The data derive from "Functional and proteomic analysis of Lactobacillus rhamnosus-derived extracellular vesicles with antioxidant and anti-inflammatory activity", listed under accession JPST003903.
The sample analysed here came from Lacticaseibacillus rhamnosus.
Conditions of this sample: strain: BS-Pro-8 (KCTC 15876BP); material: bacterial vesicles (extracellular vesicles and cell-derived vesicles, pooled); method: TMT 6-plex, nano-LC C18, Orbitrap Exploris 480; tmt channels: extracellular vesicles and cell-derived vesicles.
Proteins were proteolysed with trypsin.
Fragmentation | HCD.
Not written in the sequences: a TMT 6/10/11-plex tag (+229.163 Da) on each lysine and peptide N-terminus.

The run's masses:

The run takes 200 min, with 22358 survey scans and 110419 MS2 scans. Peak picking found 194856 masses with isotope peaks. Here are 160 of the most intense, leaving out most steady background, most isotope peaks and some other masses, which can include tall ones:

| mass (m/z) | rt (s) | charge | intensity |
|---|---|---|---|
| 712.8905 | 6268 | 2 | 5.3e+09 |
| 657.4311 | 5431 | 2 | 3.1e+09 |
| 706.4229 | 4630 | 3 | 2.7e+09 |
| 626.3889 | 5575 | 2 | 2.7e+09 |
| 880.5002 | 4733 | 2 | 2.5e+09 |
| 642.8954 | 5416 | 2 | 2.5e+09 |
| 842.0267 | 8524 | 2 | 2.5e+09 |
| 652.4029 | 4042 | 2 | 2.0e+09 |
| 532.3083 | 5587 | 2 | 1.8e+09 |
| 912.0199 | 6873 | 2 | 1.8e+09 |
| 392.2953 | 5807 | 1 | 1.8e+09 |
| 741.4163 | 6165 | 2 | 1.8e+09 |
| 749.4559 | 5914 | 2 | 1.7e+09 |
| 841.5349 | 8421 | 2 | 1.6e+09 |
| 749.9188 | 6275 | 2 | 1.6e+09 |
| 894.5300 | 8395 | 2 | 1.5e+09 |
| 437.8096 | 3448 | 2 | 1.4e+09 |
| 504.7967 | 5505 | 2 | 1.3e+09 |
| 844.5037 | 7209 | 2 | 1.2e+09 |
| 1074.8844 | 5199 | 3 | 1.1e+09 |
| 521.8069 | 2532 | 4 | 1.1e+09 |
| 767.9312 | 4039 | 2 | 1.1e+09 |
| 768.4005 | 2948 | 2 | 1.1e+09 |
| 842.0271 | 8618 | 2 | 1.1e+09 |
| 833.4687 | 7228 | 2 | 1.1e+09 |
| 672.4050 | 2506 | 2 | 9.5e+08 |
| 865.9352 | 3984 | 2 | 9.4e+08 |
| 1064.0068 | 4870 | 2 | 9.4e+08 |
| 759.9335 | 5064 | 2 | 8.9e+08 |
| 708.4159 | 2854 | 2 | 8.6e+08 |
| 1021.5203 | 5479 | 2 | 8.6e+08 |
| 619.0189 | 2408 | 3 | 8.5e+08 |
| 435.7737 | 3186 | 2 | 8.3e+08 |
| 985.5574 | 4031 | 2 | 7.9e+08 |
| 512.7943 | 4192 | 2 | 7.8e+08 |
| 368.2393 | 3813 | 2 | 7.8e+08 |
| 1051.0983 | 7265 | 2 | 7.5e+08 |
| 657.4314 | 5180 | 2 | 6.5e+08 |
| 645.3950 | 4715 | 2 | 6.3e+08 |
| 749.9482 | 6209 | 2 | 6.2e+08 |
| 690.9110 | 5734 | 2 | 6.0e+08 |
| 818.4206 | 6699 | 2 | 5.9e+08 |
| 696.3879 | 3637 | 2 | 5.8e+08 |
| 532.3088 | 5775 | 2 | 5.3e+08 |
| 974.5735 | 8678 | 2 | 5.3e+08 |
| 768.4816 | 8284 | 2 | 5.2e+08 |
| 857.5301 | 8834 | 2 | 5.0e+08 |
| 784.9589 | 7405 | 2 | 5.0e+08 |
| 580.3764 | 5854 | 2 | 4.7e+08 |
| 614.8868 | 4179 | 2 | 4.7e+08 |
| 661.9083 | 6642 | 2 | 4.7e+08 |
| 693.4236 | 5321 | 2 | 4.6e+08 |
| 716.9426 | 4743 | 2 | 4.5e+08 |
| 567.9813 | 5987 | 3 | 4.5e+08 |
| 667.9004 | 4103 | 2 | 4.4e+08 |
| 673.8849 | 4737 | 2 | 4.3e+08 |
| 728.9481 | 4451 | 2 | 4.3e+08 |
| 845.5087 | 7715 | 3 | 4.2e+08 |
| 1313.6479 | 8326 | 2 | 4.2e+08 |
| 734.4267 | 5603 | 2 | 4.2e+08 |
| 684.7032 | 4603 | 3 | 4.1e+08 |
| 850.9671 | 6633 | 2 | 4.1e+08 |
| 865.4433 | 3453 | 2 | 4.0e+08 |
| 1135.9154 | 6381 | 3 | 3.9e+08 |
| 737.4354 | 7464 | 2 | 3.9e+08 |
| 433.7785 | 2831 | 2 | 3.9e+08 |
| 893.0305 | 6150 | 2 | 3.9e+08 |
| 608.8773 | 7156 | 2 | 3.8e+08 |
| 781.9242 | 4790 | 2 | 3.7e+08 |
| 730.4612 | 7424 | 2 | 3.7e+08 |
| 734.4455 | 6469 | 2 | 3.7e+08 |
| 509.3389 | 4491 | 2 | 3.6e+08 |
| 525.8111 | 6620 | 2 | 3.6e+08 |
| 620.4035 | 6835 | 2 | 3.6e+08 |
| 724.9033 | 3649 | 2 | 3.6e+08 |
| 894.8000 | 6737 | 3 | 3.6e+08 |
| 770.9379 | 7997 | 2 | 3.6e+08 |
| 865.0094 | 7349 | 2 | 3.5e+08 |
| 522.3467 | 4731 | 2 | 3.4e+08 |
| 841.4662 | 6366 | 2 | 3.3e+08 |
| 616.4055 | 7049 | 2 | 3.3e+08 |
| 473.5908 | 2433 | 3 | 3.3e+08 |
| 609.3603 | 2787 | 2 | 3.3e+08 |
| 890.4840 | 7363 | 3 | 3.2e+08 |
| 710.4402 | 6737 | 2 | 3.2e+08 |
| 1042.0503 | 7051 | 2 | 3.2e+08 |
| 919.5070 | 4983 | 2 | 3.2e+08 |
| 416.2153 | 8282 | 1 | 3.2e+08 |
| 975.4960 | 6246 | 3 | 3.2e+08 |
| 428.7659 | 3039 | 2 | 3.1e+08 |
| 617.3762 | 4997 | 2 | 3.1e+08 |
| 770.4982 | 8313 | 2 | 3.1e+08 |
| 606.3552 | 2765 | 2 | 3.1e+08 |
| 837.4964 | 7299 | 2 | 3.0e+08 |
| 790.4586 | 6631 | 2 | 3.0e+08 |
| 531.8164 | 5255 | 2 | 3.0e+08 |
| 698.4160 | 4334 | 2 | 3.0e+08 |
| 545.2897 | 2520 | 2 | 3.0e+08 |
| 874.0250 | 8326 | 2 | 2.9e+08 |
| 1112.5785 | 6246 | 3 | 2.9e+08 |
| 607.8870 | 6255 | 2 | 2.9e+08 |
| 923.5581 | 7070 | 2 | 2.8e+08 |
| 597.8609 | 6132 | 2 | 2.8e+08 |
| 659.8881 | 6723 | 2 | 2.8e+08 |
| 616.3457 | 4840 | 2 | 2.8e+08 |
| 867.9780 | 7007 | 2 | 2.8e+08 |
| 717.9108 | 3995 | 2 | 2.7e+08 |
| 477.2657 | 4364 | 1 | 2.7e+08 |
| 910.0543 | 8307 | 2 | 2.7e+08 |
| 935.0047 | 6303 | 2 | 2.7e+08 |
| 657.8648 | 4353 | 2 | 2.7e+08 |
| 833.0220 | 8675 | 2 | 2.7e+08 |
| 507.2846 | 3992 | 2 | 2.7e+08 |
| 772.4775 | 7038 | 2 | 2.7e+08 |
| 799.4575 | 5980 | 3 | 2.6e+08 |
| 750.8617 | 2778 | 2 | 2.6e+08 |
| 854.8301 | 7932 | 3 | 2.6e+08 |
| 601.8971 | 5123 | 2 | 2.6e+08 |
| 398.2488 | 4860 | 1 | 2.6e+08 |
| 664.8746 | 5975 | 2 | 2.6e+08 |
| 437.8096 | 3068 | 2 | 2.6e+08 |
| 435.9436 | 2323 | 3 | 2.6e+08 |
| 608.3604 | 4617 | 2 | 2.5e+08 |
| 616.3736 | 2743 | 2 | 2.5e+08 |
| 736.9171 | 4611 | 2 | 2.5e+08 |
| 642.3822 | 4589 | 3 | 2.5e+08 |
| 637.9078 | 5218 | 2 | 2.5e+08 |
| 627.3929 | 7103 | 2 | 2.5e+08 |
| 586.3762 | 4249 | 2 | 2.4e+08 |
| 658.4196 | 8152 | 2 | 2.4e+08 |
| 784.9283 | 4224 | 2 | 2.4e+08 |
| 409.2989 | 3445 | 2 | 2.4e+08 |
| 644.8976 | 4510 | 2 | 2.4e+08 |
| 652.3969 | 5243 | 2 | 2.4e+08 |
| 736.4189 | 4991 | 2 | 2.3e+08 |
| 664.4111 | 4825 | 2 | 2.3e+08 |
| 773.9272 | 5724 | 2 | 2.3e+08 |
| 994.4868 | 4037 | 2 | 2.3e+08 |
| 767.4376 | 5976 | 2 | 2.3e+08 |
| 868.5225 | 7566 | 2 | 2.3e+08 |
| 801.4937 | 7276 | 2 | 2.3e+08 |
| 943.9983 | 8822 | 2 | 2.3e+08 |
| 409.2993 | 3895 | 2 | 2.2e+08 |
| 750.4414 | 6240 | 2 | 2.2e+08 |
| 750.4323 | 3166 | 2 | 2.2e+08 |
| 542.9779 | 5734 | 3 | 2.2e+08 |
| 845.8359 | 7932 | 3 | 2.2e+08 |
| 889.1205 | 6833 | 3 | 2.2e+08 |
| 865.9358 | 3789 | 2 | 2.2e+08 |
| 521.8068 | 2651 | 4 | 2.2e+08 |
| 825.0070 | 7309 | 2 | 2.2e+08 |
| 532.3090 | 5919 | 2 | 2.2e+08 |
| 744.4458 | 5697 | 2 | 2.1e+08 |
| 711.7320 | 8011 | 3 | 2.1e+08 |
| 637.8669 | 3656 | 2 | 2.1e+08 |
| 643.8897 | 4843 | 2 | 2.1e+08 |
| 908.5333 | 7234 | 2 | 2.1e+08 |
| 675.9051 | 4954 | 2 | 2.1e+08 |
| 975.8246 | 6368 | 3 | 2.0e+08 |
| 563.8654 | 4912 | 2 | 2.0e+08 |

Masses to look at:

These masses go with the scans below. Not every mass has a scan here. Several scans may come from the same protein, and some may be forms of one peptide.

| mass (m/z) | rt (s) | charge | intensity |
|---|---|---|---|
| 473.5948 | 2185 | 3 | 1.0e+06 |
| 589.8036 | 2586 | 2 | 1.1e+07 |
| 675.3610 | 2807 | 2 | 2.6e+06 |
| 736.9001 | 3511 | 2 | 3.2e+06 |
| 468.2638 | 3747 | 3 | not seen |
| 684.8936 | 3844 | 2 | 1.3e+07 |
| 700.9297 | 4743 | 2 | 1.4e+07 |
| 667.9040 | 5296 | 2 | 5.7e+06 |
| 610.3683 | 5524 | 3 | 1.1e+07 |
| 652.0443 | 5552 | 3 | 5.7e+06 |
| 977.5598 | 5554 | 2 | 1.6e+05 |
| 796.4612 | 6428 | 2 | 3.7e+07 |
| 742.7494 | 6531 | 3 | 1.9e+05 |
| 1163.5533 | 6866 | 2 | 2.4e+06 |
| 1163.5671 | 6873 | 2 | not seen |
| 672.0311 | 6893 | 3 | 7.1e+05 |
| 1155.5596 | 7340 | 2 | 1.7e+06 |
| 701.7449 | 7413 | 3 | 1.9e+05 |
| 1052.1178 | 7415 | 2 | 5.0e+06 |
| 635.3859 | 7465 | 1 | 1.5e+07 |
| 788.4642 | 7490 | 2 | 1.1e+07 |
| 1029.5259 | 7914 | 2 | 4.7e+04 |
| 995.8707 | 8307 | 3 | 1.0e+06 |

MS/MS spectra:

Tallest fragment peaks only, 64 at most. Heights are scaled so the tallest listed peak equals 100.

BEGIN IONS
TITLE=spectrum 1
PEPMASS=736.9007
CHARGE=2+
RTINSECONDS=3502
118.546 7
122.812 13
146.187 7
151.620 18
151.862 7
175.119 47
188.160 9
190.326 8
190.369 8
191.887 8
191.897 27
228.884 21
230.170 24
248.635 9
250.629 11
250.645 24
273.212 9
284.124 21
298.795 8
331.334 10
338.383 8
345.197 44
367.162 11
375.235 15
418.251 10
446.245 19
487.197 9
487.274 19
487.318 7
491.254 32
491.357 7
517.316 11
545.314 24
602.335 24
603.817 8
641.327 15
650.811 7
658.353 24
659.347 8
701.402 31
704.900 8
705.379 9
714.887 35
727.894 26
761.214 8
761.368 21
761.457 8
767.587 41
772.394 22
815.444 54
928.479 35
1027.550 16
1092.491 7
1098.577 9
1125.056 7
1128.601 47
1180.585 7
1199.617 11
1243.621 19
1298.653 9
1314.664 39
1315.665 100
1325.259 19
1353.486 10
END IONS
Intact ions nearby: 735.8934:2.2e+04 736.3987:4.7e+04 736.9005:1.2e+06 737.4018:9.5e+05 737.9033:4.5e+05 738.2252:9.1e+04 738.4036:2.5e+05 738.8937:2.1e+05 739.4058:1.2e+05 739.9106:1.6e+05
Peaks accounted for:
| m/z | ion |
|---|---|
| 815.44 | b6 |
| 175.12 | y1 |
| 1128.60 | y11 |
| 345.20 | b1 |
| 928.48 | y9 |
| 701.40 | b5 |
| 727.89 | parent-H2O(2+) |
| 545.31 | b3 |
| 230.17 | intact tag |
| 602.34 | b4 |
| 658.35 | y6 |
| 772.39 | y7 |
| 284.12 | PGE internal |
| 446.25 | b2 |
| 1027.55 | y10 |
| 641.33 | y6-NH3 |
| 375.24 | y3 |
| 1199.62 | b10 |
| 517.32 | a3 |
| 418.25 | a2 |
Likeliest peptide: DTVGVNPGETVR
Assignment confidence: very strong
Alternative assignments: none in contention

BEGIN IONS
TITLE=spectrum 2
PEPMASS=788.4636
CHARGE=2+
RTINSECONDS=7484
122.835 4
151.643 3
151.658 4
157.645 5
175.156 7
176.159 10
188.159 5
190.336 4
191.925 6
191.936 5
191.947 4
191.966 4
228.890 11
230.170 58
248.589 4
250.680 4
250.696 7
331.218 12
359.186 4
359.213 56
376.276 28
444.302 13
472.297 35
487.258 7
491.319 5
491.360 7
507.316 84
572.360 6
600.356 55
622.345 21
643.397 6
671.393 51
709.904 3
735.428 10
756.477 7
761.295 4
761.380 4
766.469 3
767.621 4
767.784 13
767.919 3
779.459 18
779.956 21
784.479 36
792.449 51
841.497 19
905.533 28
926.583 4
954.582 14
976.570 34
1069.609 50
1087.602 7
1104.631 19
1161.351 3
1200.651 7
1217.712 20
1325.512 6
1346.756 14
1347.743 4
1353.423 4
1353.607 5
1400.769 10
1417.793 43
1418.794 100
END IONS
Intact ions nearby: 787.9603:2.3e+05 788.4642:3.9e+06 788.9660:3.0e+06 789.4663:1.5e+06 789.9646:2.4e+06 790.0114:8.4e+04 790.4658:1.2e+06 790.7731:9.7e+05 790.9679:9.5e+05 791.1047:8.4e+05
Peaks accounted for:
| m/z | ion |
|---|---|
| 507.32 | y2 |
| 230.17 | intact tag |
| 359.21 | b1 |
| 600.36 | b3 |
| 792.45 | y5 |
| 671.39 | b4 |
| 1069.61 | b8 |
| 784.48 | b5 |
| 472.30 | b2 |
| 976.57 | y7 |
| 905.53 | y6 |
| 376.28 | y1 |
| 622.35 | y3 |
| 779.96 | parent-NH3(2+) |
| 1217.71 | y9 |
| 841.50 | b6 |
| 1104.63 | y8 |
| 779.46 | parent-H2O(2+) |
| 954.58 | b7 |
| 444.30 | a2 |
| 331.22 | a1 |
| 735.43 | y4 |
| 756.48 | a5 |
| 1087.60 | y8-NH3 |
| 1200.65 | b9 |
| 572.36 | a3 |
| 643.40 | a4 |
| 926.58 | a7 |
| 766.47 | b5-H2O |
Likeliest peptide: ELQALGLDMK
Assignment confidence: very strong
Alternative assignments: none in contention

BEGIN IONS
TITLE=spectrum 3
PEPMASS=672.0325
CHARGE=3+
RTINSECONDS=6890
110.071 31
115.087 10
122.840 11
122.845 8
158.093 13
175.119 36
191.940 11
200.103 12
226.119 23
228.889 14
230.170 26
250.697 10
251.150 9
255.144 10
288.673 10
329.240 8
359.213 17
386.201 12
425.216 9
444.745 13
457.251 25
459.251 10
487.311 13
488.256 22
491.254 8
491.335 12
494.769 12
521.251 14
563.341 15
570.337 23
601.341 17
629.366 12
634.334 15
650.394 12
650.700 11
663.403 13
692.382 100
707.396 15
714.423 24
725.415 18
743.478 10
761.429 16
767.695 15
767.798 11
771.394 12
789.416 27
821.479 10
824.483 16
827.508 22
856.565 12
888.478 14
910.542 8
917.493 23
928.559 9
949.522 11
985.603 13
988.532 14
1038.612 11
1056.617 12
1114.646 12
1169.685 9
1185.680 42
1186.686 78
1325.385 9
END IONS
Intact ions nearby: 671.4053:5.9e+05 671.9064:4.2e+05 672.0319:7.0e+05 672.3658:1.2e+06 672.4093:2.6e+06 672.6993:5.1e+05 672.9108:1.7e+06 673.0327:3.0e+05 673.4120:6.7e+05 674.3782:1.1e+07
Peaks accounted for:
| m/z | ion |
|---|---|
| 175.12 | y1 |
| 110.07 | imm. H |
| 789.42 | b5 |
| 230.17 | intact tag |
| 457.25 | y5-CH4SO |
| 570.34 | y6-CH4SO |
| 725.42 | b5-CH4SO |
| 824.48 | b6-CH4SO |
| 634.33 | y6 |
| 707.40 | y7-CH4SO |
| 521.25 | y5 |
| 888.48 | b6 |
| 158.09 | y1-NH3 |
| 386.20 | y7(2+) |
| 771.39 | y7 |
| 949.52 | y9-CH4SO |
| 650.70 | parent-CH4SO(3+) |
| 491.25 | b2 |
Likeliest peptide: M(+15.99)NIGQVLELHLGM(+15.99)AAR
Assignment confidence: strong
Alternative assignments: none in contention

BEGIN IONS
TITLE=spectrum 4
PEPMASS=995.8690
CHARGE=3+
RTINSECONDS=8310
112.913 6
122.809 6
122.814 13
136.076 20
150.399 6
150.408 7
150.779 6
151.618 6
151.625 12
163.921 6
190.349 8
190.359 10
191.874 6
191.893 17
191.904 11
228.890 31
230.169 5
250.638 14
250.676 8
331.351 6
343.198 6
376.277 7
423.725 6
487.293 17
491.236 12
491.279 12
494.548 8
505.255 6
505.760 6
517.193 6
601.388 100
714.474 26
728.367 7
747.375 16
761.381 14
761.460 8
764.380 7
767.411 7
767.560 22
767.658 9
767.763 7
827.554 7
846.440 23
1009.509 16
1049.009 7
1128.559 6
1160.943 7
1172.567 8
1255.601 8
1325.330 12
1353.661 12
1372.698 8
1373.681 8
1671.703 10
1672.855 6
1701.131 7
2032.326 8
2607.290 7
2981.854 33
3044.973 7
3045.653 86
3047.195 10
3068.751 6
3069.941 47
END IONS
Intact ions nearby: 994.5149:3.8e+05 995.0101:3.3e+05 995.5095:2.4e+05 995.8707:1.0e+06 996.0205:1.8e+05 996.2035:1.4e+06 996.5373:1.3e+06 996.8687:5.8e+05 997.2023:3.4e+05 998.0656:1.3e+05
Peaks accounted for:
| m/z | ion |
|---|---|
| 601.39 | y4 |
| 714.47 | y5 |
| 846.44 | b6 |
| 136.08 | imm. Y |
| 747.38 | b5 |
| 1009.51 | b7 |
| 1255.60 | b9-H2O |
| 1372.70 | b10 |
| 1172.57 | b8 |
| 376.28 | y1 |
| 827.55 | y6 |
| 343.20 | TQL internal |
| 1672.86 | b13 |
| 230.17 | intact tag |
Likeliest peptide: ETATDVYYTVTAQAGETQLLPGAK
Assignment confidence: strong
Alternative assignments: none in contention

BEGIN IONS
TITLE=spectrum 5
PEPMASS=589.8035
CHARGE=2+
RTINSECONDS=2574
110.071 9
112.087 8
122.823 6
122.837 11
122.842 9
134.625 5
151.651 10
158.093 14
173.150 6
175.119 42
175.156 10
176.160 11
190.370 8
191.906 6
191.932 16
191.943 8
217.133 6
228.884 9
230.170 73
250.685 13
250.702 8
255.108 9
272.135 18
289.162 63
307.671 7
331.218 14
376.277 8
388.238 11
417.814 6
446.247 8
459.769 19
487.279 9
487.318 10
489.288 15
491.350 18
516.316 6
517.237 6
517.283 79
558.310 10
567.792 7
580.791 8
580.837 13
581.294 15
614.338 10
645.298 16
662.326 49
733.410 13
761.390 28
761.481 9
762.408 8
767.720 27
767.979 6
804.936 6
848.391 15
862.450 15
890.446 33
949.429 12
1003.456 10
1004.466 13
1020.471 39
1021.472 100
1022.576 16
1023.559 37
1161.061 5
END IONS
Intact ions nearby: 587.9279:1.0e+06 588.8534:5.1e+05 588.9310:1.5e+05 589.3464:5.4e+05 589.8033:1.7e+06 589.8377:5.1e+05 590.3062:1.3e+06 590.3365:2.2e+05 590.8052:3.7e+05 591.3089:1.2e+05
Peaks accounted for:
| m/z | ion |
|---|---|
| 517.28 | b3 |
| 230.17 | intact tag |
| 289.16 | y2 |
| 662.33 | y5 |
| 175.12 | y1 |
| 890.45 | b6 |
| 272.14 | y2-NH3 |
| 645.30 | y5-NH3 |
| 581.29 | parent-NH3(2+) |
| 862.45 | a6 |
| 489.29 | a3 |
| 848.39 | y7 |
| 331.22 | b1 |
| 158.09 | y1-NH3 |
| 388.24 | b2 |
| 614.34 | b4 |
| 112.09 | imm. R-NH3 |
Likeliest peptide: TGEPFENR
Assignment confidence: very strong
Alternative assignments: none in contention

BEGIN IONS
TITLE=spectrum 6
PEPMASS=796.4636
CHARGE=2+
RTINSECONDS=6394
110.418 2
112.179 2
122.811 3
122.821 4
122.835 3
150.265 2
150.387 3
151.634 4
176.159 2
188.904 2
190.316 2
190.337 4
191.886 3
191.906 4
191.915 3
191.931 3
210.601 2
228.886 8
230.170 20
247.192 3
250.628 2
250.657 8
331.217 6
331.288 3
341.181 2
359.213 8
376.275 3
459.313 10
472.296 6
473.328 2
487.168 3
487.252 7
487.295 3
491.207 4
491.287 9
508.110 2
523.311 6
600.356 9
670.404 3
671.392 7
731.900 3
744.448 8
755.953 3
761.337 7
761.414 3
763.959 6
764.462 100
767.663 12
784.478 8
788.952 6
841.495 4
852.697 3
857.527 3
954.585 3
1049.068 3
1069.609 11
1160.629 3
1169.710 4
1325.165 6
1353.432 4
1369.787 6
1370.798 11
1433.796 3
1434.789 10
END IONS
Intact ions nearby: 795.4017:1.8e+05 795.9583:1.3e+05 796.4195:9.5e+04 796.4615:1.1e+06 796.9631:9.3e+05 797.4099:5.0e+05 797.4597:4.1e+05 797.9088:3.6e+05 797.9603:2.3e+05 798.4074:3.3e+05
Against scan 2, this peptide measures about 16.00 Da heavier. Shared peaks include scan 2's b2, b3, b4, b5, b6, b7, b8 and y1. Moved by the same mass: scan 2's y2 to 523.31.
Peaks accounted for:
| m/z | ion |
|---|---|
| 764.46 | parent-CH4SO(2+) |
| 230.17 | intact tag |
| 1069.61 | b8 |
| 459.31 | y2-CH4SO |
| 600.36 | b3 |
| 359.21 | b1 |
| 744.45 | y5-CH4SO |
| 784.48 | b5 |
| 671.39 | b4 |
| 523.31 | y2 |
| 331.22 | a1 |
| 472.30 | b2 |
| 1169.71 | y9-CH4SO |
| 841.50 | b6 |
| 857.53 | y6-CH4SO |
| 376.28 | y1 |
| 954.59 | b7 |
Likeliest peptide: ELQALGLDM(+15.99)K
Assignment confidence: very strong
Alternative assignments: none in contention

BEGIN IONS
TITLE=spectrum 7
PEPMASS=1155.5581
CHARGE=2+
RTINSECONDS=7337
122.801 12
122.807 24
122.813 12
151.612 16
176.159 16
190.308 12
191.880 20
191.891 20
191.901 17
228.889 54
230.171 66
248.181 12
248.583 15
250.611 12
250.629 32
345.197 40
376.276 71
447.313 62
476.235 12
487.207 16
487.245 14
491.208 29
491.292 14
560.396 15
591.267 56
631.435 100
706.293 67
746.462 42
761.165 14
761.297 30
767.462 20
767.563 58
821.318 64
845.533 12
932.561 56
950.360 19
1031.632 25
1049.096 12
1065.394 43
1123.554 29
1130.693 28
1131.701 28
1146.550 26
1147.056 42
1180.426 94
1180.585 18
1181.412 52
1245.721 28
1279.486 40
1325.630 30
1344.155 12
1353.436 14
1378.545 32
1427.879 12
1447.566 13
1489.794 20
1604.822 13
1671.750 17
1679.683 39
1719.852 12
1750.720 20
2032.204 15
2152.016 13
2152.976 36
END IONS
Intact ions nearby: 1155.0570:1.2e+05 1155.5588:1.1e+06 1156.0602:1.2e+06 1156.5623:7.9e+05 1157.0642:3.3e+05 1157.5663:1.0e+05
Peaks accounted for:
| m/z | ion |
|---|---|
| 631.44 | y4 |
| 1180.43 | b8 |
| 376.28 | y1 |
| 706.29 | b4 |
| 230.17 | intact tag |
| 821.32 | b5 |
| 447.31 | y2 |
| 591.27 | b3 |
| 932.56 | y7 |
| 1065.39 | b7 |
| 746.46 | y5 |
| 1147.06 | parent-NH3(2+) |
| 345.20 | b1 |
| 1279.49 | b9 |
| 1679.68 | b13 |
| 1378.55 | b10 |
| 1131.70 | y9 iso1 |
| 1245.72 | y10 |
| 1130.69 | y9 |
| 1146.55 | parent-H2O(2+) |
| 1031.63 | y8 |
| 1489.79 | y12 |
| 1750.72 | b14 |
| 950.36 | b6 |
| 560.40 | y3 |
| 1604.82 | y13 |
| 1447.57 | b11-H2O |
| 476.24 | b2 |
| 845.53 | y6 |
| 1719.85 | y14 |
Likeliest peptide: DMDDDEDDVVSVDALAK
Assignment confidence: very strong
Alternative assignments: none in contention

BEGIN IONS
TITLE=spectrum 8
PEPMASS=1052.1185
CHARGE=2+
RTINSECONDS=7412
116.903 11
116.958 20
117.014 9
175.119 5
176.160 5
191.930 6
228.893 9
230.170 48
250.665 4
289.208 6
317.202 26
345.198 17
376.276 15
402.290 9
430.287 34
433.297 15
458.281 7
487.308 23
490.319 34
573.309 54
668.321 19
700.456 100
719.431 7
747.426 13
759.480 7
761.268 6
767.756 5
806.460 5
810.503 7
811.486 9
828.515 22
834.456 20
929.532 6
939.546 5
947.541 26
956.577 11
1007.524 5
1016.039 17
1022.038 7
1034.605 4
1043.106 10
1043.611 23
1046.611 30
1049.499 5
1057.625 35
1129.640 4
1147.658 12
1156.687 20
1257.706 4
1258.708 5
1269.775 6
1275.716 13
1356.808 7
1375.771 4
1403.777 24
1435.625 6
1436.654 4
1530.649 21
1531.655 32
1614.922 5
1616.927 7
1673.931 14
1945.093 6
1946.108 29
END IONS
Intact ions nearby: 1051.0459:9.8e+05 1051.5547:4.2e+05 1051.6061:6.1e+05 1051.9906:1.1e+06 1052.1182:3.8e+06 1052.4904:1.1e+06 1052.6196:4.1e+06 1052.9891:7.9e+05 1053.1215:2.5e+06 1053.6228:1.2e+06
Peaks accounted for:
| m/z | ion |
|---|---|
| 700.46 | y5 |
| 230.17 | intact tag |
| 1057.63 | y8 |
| 490.32 | y3 |
| 430.29 | b2 |
| 1046.61 | b8 |
| 947.54 | b7 |
| 317.20 | b1 |
| 1403.78 | b11 |
| 1043.61 | parent-NH3(2+) |
| 487.31 | b3 |
| 828.52 | y6 |
| 1156.69 | y9 |
| 834.46 | b6 |
| 376.28 | y1 |
| 433.30 | y2 |
| 1673.93 | y14 |
| 1275.72 | b10 |
| 747.43 | b5 |
| 1147.66 | b9 |
| 956.58 | y7 |
| 1043.11 | parent-H2O(2+) |
| 811.49 | y6-NH3 |
| 402.29 | a2 |
| 719.43 | a5 |
| 1616.93 | y13 |
| 1356.81 | y11 |
| 1269.78 | y10 |
| 929.53 | b7-H2O |
| 289.21 | a1 |
| 1258.71 | b10-H2O iso1 |
| 939.55 | y7-NH3 |
| 806.46 | a6 |
| 1257.71 | b10-H2O |
| 1129.64 | b9-H2O |
Likeliest peptide: SIGPYSLVTQQPLGGK
Assignment confidence: very strong
Alternative assignments: none in contention
Probable co-eluting peptide: DIDPSYEEAADAFGMSR, 2+, precursor 1051.99. Ions: y1 175.12, b2 458.28, b3 573.31, y6 668.32, b7 1049.50, y14 1530.65

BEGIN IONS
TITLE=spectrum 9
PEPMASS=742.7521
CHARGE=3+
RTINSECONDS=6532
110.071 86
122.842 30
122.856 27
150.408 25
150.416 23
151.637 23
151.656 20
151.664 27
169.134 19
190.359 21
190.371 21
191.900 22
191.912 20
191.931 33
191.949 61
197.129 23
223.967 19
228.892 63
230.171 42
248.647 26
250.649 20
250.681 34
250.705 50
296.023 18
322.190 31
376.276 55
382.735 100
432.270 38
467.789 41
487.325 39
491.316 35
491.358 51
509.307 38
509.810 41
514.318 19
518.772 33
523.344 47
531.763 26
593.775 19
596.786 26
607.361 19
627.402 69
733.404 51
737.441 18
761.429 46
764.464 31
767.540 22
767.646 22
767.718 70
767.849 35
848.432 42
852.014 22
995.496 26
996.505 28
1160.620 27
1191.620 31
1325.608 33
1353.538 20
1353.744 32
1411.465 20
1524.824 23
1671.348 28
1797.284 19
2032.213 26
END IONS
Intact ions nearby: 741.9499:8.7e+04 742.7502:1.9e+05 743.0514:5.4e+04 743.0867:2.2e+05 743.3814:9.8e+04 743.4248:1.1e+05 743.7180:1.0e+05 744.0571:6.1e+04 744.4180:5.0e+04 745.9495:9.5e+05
Peaks accounted for:
| m/z | ion |
|---|---|
| 382.74 | b5(2+) |
| 110.07 | imm. H |
| 627.40 | b4 |
| 376.28 | y1 |
| 733.40 | y5 |
| 230.17 | intact tag |
| 848.43 | y6 |
| 467.79 | b7(2+) |
| 509.81 | b8-H2O(2+) iso1 |
| 509.31 | b8-H2O(2+) |
| 432.27 | b6(2+) |
| 1191.62 | y9 |
| 764.46 | b5 |
| 996.51 | y7 iso1 |
| 995.50 | y7 |
| 607.36 | b10-H2O(2+) |
| 514.32 | b3 |
Likeliest peptide: NLGIHVATPVFDGANDK
Assignment confidence: very strong
Alternative assignments: none in contention

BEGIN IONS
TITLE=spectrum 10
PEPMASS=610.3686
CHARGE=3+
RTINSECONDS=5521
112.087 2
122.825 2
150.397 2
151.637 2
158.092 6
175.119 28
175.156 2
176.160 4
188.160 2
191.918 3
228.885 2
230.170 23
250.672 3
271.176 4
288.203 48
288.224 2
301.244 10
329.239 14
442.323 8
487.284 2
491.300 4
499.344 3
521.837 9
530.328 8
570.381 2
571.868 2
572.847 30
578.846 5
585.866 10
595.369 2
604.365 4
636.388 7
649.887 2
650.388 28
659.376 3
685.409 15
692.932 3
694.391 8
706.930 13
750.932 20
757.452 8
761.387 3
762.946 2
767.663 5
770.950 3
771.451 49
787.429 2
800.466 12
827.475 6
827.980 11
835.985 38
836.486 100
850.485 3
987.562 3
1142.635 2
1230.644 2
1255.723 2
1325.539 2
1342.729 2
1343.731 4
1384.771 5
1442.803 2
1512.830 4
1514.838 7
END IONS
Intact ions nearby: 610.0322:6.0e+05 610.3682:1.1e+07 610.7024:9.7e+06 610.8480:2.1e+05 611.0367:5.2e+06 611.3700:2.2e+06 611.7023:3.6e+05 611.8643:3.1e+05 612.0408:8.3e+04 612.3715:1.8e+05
Peaks accounted for:
| m/z | ion |
|---|---|
| 771.45 | b10(2+) |
| 288.20 | y2 |
| 572.85 | y7(2+) |
| 650.39 | b8(2+) |
| 175.12 | y1 |
| 230.17 | intact tag |
| 750.93 | y11(2+) |
| 685.41 | b5 |
| 329.24 | b1 |
| 706.93 | b9(2+) |
| 301.24 | a1 |
| 585.87 | b7(2+) |
| 521.84 | b6(2+) |
| 694.39 | y10(2+) |
| 530.33 | y4 |
| 442.32 | b2 |
| 158.09 | y1-NH3 |
| 604.37 | parent-H2O(3+) |
| 271.18 | y2-NH3 |
| 659.38 | y5 |
| 499.34 | b3 |
| 787.43 | y6 |
| 570.38 | b4 |
| 112.09 | imm. R-NH3 |
Likeliest peptide: VLGADKQEIELR
Assignment confidence: very strong
Alternative assignments: none in contention

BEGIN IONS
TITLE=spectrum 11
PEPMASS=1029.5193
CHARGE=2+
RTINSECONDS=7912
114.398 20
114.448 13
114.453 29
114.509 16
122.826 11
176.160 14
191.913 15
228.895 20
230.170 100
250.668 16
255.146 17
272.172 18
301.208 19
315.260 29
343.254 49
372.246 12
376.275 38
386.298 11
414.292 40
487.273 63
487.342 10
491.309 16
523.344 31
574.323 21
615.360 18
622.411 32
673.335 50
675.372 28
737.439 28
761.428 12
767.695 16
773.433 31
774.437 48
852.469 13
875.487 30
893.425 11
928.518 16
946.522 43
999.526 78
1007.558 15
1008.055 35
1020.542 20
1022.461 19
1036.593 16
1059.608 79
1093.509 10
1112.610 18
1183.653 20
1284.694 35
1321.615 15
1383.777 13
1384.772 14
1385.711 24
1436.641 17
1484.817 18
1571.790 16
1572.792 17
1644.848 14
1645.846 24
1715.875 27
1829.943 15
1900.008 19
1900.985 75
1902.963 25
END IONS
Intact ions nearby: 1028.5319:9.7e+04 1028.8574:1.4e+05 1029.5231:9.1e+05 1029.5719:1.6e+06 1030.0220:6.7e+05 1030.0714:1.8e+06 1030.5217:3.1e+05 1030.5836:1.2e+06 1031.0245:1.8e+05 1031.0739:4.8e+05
Peaks accounted for: none made
Likeliest peptide: no peptide assigned

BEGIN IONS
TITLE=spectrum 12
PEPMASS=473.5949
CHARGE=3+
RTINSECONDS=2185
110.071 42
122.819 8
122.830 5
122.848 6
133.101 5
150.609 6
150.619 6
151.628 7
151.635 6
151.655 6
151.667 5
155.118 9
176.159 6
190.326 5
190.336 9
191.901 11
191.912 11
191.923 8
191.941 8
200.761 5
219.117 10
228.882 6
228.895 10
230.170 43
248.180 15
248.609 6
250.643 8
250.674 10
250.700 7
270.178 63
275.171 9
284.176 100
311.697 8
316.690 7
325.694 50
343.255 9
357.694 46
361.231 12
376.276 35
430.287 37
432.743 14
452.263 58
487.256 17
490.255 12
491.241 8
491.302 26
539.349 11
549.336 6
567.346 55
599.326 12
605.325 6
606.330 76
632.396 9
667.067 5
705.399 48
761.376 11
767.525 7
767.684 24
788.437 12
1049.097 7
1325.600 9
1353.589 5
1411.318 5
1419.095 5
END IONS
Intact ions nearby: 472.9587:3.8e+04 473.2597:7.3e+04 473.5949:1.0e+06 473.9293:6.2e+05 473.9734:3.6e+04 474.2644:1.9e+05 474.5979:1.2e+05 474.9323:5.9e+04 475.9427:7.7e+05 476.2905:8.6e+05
Peaks accounted for:
| m/z | ion |
|---|---|
| 284.18 | b3(2+) |
| 606.33 | y3 |
| 452.26 | parent-CH4SO(3+) |
| 567.35 | b3 |
| 705.40 | y4 |
| 357.69 | b4(2+) |
| 230.17 | intact tag |
| 110.07 | imm. H |
| 430.29 | b2 |
| 376.28 | y1 |
| 491.30 | y2 |
| 788.44 | y5-CH4SO |
| 539.35 | a3 |
| 343.26 | b1 |
| 275.17 | b3-H2O(2+) |
| 549.34 | b3-H2O |
Likeliest peptide: LSHM(+15.99)VDDK
Assignment confidence: very strong
Alternative assignments: none in contention

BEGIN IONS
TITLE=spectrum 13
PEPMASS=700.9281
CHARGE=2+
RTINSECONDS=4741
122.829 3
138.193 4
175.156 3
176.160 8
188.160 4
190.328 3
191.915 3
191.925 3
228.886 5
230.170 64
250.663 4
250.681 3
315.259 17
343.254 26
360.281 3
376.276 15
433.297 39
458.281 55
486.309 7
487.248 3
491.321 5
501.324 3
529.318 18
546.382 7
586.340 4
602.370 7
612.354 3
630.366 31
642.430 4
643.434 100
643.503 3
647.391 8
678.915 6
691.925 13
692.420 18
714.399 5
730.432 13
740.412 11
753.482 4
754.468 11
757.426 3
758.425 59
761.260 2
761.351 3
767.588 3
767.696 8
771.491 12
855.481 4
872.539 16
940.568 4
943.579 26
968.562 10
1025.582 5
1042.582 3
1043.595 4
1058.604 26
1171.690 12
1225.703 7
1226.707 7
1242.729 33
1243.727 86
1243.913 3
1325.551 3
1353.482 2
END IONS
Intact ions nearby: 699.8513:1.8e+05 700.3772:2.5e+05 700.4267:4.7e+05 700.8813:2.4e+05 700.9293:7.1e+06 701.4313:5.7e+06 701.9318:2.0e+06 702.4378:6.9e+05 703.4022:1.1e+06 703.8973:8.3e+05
Peaks accounted for:
| m/z | ion |
|---|---|
| 643.43 | y4 |
| 230.17 | intact tag |
| 758.43 | b5 |
| 458.28 | b2 |
| 433.30 | y2 |
| 630.37 | b4 |
| 343.25 | b1 |
| 943.58 | y7 |
| 1058.60 | y8 |
| 692.42 | parent-NH3(2+) |
| 529.32 | b3 |
| 315.26 | a1 |
| 872.54 | y6 |
| 376.28 | y1 |
| 691.93 | parent-H2O(2+) |
| 730.43 | a5 |
| 771.49 | y5 |
| 754.47 | y5-NH3 |
| 740.41 | b5-H2O |
| 968.56 | b7 |
| 602.37 | a4 |
| 546.38 | y3 |
| 1025.58 | b8 |
| 855.48 | b6 |
| 940.57 | a7 |
| 501.32 | a3 |
| 612.35 | b4-H2O |
Likeliest peptide: IDATQPIGK
Assignment confidence: very strong
Alternative assignments: none in contention

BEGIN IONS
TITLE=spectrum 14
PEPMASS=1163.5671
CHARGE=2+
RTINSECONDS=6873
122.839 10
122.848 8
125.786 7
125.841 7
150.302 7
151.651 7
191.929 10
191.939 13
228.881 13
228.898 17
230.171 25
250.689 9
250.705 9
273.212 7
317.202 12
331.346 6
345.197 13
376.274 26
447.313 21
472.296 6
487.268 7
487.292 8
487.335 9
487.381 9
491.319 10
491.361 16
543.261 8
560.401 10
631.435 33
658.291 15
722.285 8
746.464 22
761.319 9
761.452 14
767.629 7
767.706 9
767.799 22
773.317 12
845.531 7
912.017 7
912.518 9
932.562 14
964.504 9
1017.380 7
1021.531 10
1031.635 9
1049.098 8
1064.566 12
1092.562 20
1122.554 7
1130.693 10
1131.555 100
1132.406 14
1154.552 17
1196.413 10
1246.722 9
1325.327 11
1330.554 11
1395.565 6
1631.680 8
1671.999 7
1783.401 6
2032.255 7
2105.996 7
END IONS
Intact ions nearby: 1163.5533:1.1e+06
Against scan 7, the neutral mass is about 16.02 Da heavier. Shared peaks include that scan's y2, y3, y4, y5, y6, y7, y8 and y9.
Peaks accounted for:
| m/z | ion |
|---|---|
| 1131.56 | parent-CH4SO(2+) |
| 631.44 | y4 |
| 376.27 | y1 |
| 230.17 | intact tag |
| 746.46 | y5 |
| 447.31 | y2 |
| 1154.55 | parent-H2O(2+) |
| 658.29 | b4-CH4SO |
| 1132.41 | b8-CH4SO |
| 932.56 | y7 |
| 345.20 | b1 |
| 773.32 | b5-CH4SO |
| 317.20 | a1 |
| 1330.55 | b10-CH4SO |
| 1130.69 | y9 |
| 560.40 | y3 |
| 1196.41 | b8 |
| 1031.64 | y8 |
| 722.29 | b4 |
| 543.26 | b3-CH4SO |
| 1631.68 | b13-CH4SO |
| 845.53 | y6 |
| 1017.38 | b7-CH4SO |
Likeliest peptide: DM(+15.99)DDDEDDVVSVDALAK
Assignment confidence: strong
Alternative assignments: none in contention

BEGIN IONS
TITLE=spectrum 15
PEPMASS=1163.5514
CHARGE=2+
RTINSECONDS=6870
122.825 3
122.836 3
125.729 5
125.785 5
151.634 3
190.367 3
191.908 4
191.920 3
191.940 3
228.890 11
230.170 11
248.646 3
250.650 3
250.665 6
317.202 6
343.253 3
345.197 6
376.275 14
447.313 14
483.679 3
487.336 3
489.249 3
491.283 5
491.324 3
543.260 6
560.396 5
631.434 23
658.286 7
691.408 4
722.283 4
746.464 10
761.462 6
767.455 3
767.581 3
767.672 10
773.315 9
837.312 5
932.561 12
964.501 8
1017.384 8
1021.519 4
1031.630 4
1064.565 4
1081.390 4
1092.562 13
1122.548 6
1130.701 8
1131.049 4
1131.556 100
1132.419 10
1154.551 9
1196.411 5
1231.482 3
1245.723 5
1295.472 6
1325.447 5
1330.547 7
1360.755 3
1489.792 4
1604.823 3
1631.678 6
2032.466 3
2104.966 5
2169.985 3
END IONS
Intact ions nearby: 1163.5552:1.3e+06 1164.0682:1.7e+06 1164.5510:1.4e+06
The same precursor as scan 14 and at about the same time. Shared peaks include that scan's y1, y2, y3, y4, y5, y7, y8 and y9.
Peaks accounted for:
| m/z | ion |
|---|---|
| 1131.56 | parent-CH4SO(2+) |
| 631.43 | y4 |
| 376.28 | y1 |
| 447.31 | y2 |
| 932.56 | y7 |
| 230.17 | intact tag |
| 746.46 | y5 |
| 773.32 | b5-CH4SO |
| 1154.55 | parent-H2O(2+) |
| 1017.38 | b7-CH4SO |
| 1130.70 | y9 |
| 658.29 | b4-CH4SO |
| 1330.55 | b10-CH4SO |
| 1631.68 | b13-CH4SO |
| 317.20 | a1 |
| 345.20 | b1 |
| 543.26 | b3-CH4SO |
| 1295.47 | b9 |
| 1245.72 | y10 |
| 560.40 | y3 |
| 837.31 | b5 |
| 1196.41 | b8 |
| 1081.39 | b7 |
| 1031.63 | y8 |
| 722.28 | b4 |
| 1489.79 | y12 |
| 1604.82 | y13 |
| 1231.48 | b9-CH4SO |
| 1360.76 | y11 |
Likeliest peptide: DM(+15.99)DDDEDDVVSVDALAK
Assignment confidence: very strong
Alternative assignments: none in contention

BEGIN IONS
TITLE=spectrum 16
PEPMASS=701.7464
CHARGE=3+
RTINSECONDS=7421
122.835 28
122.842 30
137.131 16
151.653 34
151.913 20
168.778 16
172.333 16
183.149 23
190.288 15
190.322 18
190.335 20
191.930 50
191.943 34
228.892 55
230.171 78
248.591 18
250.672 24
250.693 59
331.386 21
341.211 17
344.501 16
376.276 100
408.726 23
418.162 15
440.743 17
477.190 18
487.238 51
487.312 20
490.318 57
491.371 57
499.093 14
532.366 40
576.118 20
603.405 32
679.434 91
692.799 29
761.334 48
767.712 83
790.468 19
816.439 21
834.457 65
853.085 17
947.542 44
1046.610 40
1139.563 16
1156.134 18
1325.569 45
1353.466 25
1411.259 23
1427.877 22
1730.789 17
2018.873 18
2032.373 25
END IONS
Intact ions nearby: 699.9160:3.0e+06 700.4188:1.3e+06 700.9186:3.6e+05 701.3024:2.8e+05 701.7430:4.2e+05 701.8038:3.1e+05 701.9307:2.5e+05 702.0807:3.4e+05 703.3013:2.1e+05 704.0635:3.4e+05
Same neutral mass as scan 8, in a different charge state and at about the same time. The peaks in common include that scan's b3, b6, b7, b8, y1 and y3.
Peaks accounted for:
| m/z | ion |
|---|---|
| 376.28 | y1 |
| 230.17 | intact tag |
| 834.46 | b6 |
| 490.32 | y3 |
| 947.54 | b7 |
| 1046.61 | b8 |
| 603.41 | y4 |
| 816.44 | b6-H2O |
| 487.31 | b3 |
Likeliest peptide: SIGPYSLVTQQPLGGK
Assignment confidence: strong
Alternative assignments: none in contention

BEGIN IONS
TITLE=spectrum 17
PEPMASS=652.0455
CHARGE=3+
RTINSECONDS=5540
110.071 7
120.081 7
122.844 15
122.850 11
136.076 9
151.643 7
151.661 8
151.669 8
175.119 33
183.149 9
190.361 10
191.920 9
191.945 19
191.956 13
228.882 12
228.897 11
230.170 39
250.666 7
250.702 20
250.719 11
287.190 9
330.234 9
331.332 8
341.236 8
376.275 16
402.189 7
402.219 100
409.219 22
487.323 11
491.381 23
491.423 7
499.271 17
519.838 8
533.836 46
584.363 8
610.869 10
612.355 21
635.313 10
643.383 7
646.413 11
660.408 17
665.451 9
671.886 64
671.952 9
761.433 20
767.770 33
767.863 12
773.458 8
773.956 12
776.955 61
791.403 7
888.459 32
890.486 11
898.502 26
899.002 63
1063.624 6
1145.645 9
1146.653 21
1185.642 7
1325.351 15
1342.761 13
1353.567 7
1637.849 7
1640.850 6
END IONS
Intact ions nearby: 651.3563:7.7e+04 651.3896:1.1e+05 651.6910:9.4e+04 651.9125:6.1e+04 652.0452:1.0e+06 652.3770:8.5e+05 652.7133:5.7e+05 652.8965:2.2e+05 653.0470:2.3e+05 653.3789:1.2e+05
Peaks accounted for:
| m/z | ion |
|---|---|
| 402.22 | b2 |
| 671.89 | y10(2+) |
| 776.96 | y12(2+) |
| 533.84 | b6(2+) |
| 230.17 | intact tag |
| 175.12 | y1 |
| 888.46 | y8 |
| 409.22 | y3 |
| 612.36 | b4 |
| 660.41 | b9(2+) |
| 499.27 | b3 |
| 1342.76 | y10 |
| 773.96 | b11(2+) iso1 |
| 610.87 | b8(2+) |
| 635.31 | y5 |
| 287.19 | b1 |
| 665.45 | PIPK internal |
| 773.46 | b11(2+) |
| 584.36 | a4 |
| 791.40 | y7 |
| 120.08 | imm. F |
Likeliest peptide: GDPIPKPGVPESFR
Assignment confidence: very strong
Alternative assignments: none in contention

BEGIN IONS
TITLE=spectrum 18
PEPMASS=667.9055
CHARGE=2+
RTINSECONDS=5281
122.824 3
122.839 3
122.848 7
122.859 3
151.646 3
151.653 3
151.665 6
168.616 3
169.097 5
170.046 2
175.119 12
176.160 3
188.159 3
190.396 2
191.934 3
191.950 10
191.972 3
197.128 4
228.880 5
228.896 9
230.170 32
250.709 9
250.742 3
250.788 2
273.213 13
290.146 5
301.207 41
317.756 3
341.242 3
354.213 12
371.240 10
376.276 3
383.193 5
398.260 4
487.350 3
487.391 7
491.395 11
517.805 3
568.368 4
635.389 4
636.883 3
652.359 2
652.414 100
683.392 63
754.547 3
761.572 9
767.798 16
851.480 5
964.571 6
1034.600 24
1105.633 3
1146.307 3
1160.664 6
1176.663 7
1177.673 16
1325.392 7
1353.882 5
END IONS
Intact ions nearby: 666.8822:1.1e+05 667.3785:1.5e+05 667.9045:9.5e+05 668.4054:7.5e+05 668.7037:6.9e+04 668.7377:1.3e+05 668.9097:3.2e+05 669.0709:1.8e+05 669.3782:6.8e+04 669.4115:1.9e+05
Peaks accounted for:
| m/z | ion |
|---|---|
| 652.41 | y6 |
| 683.39 | b5 |
| 301.21 | b1 |
| 230.17 | intact tag |
| 1034.60 | y10 |
| 273.21 | a1 |
| 354.21 | y3-NH3 |
| 175.12 | y1 |
| 371.24 | y3 |
| 964.57 | b8 |
| 383.19 | PAVD internal |
| 169.10 | PA internal |
| 851.48 | b7 |
| 635.39 | y6-NH3 |
| 197.13 | PV internal |
| 398.26 | b2 |
| 568.37 | b4 |
| 517.81 | y10(2+) |
Likeliest peptide: APAVDPALPVR
Assignment confidence: strong
Alternative assignments: none in contention

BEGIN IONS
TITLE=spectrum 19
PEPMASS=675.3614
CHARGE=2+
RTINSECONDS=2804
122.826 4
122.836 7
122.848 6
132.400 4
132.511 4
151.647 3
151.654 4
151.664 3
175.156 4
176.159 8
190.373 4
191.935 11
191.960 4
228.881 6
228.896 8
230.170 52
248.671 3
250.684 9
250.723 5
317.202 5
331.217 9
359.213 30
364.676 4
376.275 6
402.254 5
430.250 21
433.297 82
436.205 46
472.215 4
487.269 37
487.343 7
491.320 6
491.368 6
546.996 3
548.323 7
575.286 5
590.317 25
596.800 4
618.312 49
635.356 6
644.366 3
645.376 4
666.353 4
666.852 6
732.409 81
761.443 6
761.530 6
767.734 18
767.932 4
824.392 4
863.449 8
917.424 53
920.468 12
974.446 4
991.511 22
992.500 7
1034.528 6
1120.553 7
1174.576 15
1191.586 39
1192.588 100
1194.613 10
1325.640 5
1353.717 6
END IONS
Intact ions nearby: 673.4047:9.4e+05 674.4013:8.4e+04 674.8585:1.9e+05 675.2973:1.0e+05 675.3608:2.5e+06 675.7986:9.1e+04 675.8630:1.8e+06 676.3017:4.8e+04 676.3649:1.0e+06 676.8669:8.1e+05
Peaks accounted for:
| m/z | ion |
|---|---|
| 433.30 | y2 |
| 732.41 | y5 |
| 917.42 | b7 |
| 230.17 | intact tag |
| 618.31 | b4 |
| 487.27 | b3 |
| 359.21 | b1 |
| 590.32 | a4 |
| 991.51 | y8 |
| 430.25 | b2 |
| 920.47 | y7 |
| 331.22 | a1 |
| 863.45 | y6 |
| 548.32 | y3 |
| 635.36 | y4 |
| 666.85 | parent-NH3(2+) |
| 376.28 | y1 |
| 402.25 | a2 |
| 666.35 | parent-H2O(2+) |
| 974.45 | b8 |
Likeliest peptide: EAGMPSDGK
Assignment confidence: very strong
Alternative assignments: none in contention

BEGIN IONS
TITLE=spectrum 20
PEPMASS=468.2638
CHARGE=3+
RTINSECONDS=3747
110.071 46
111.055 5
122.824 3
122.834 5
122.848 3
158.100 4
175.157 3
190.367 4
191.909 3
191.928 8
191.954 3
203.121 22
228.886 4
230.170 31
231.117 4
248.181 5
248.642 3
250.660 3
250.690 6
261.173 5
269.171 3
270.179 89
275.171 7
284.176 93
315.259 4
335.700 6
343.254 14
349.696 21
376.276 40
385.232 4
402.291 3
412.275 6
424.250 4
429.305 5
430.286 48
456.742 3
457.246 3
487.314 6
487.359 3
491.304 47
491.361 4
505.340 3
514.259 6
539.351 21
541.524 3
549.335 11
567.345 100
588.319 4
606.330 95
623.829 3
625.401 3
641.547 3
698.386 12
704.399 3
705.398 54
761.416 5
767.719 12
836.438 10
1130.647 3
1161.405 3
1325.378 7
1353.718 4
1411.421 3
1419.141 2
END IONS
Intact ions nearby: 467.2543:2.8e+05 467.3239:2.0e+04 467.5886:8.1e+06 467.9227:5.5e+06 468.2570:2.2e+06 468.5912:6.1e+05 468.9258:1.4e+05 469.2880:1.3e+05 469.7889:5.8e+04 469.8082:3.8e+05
Compared with scan 12, the neutral mass is about 15.99 Da lighter. Shared peaks include scan 12's b1, b2, b3, b3(2+), y1, y2, y3 and y4. Shifted by that mass, divided by the ion's charge: that scan's b4(2+) to 349.70.
Peaks accounted for:
| m/z | ion |
|---|---|
| 567.35 | b3 |
| 606.33 | y3 |
| 284.18 | b3(2+) |
| 705.40 | y4 |
| 430.29 | b2 |
| 491.30 | y2 |
| 110.07 | imm. H |
| 376.28 | y1 |
| 230.17 | intact tag |
| 203.12 | MV-CO internal |
| 349.70 | b4(2+) |
| 539.35 | a3 |
| 343.25 | b1 |
| 698.39 | b4 |
| 549.34 | b3-H2O |
| 836.44 | y5 |
| 275.17 | b3-H2O(2+) |
| 514.26 | b7(2+) |
| 412.28 | b2-H2O |
| 231.12 | MV internal |
| 315.26 | a1 |
| 588.32 | y3-H2O |
| 402.29 | a2 |
| 457.25 | b6(2+) iso1 |
| 456.74 | b6(2+) |
Likeliest peptide: LSHMVDDK
Assignment confidence: very strong
Alternative assignments: none in contention

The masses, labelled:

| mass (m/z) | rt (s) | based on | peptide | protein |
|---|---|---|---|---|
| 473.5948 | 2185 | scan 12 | LSHM(+15.99)VDDK | rpoB |
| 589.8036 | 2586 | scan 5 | TGEPFENR | rpoB |
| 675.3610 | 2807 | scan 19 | EAGMPSDGK | rpoB |
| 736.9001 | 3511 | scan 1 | DTVGVNPGETVR | mco |
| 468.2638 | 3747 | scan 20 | LSHMVDDK | rpoB |
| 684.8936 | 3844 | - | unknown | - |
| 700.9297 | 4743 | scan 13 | IDATQPIGK | mco |
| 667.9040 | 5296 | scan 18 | APAVDPALPVR | mco |
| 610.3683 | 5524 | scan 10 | VLGADKQEIELR | rpoB |
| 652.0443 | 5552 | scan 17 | GDPIPKPGVPESFR | rpoB |
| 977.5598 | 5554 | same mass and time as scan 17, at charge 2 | GDPIPKPGVPESFR | rpoB |
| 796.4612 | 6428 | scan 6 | ELQALGLDM(+15.99)K | rpoB |
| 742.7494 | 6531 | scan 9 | NLGIHVATPVFDGANDK | rpoB |
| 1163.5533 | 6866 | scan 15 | DM(+15.99)DDDEDDVVSVDALAK | rpoB |
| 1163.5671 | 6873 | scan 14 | DM(+15.99)DDDEDDVVSVDALAK | rpoB |
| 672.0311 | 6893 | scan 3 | M(+15.99)NIGQVLELHLGM(+15.99)AAR | rpoB |
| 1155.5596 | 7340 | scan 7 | DMDDDEDDVVSVDALAK | rpoB |
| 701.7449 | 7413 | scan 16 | SIGPYSLVTQQPLGGK | rpoB |
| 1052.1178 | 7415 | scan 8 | SIGPYSLVTQQPLGGK | rpoB |
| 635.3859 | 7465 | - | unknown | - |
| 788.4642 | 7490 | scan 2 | ELQALGLDMK | rpoB |
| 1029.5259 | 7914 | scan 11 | unknown | - |
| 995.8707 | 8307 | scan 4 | ETATDVYYTVTAQAGETQLLPGAK | mco |

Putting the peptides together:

- Scans 1, 4, 13 and 18: 4 peptides of Multicopper oxidase mco (mco, A0A6N2Y5W6). These scans cover residues 46-69, 334-344, 367-375 and 420-431 of its 510 residues.
- Scans 2, 3, 5, 6, 7, 8, 9, 10, 12, 14, 15, 16, 17, 19 and 20: 10 peptides of DNA-directed RNA polymerase subunit beta (rpoB, A0A0E3CQ70). These scans cover residues 963-995, 1003-1011, 1019-1026, 1037-1044, 1049-1064, 1113-1126 and 1131-1169 of its 1200 residues.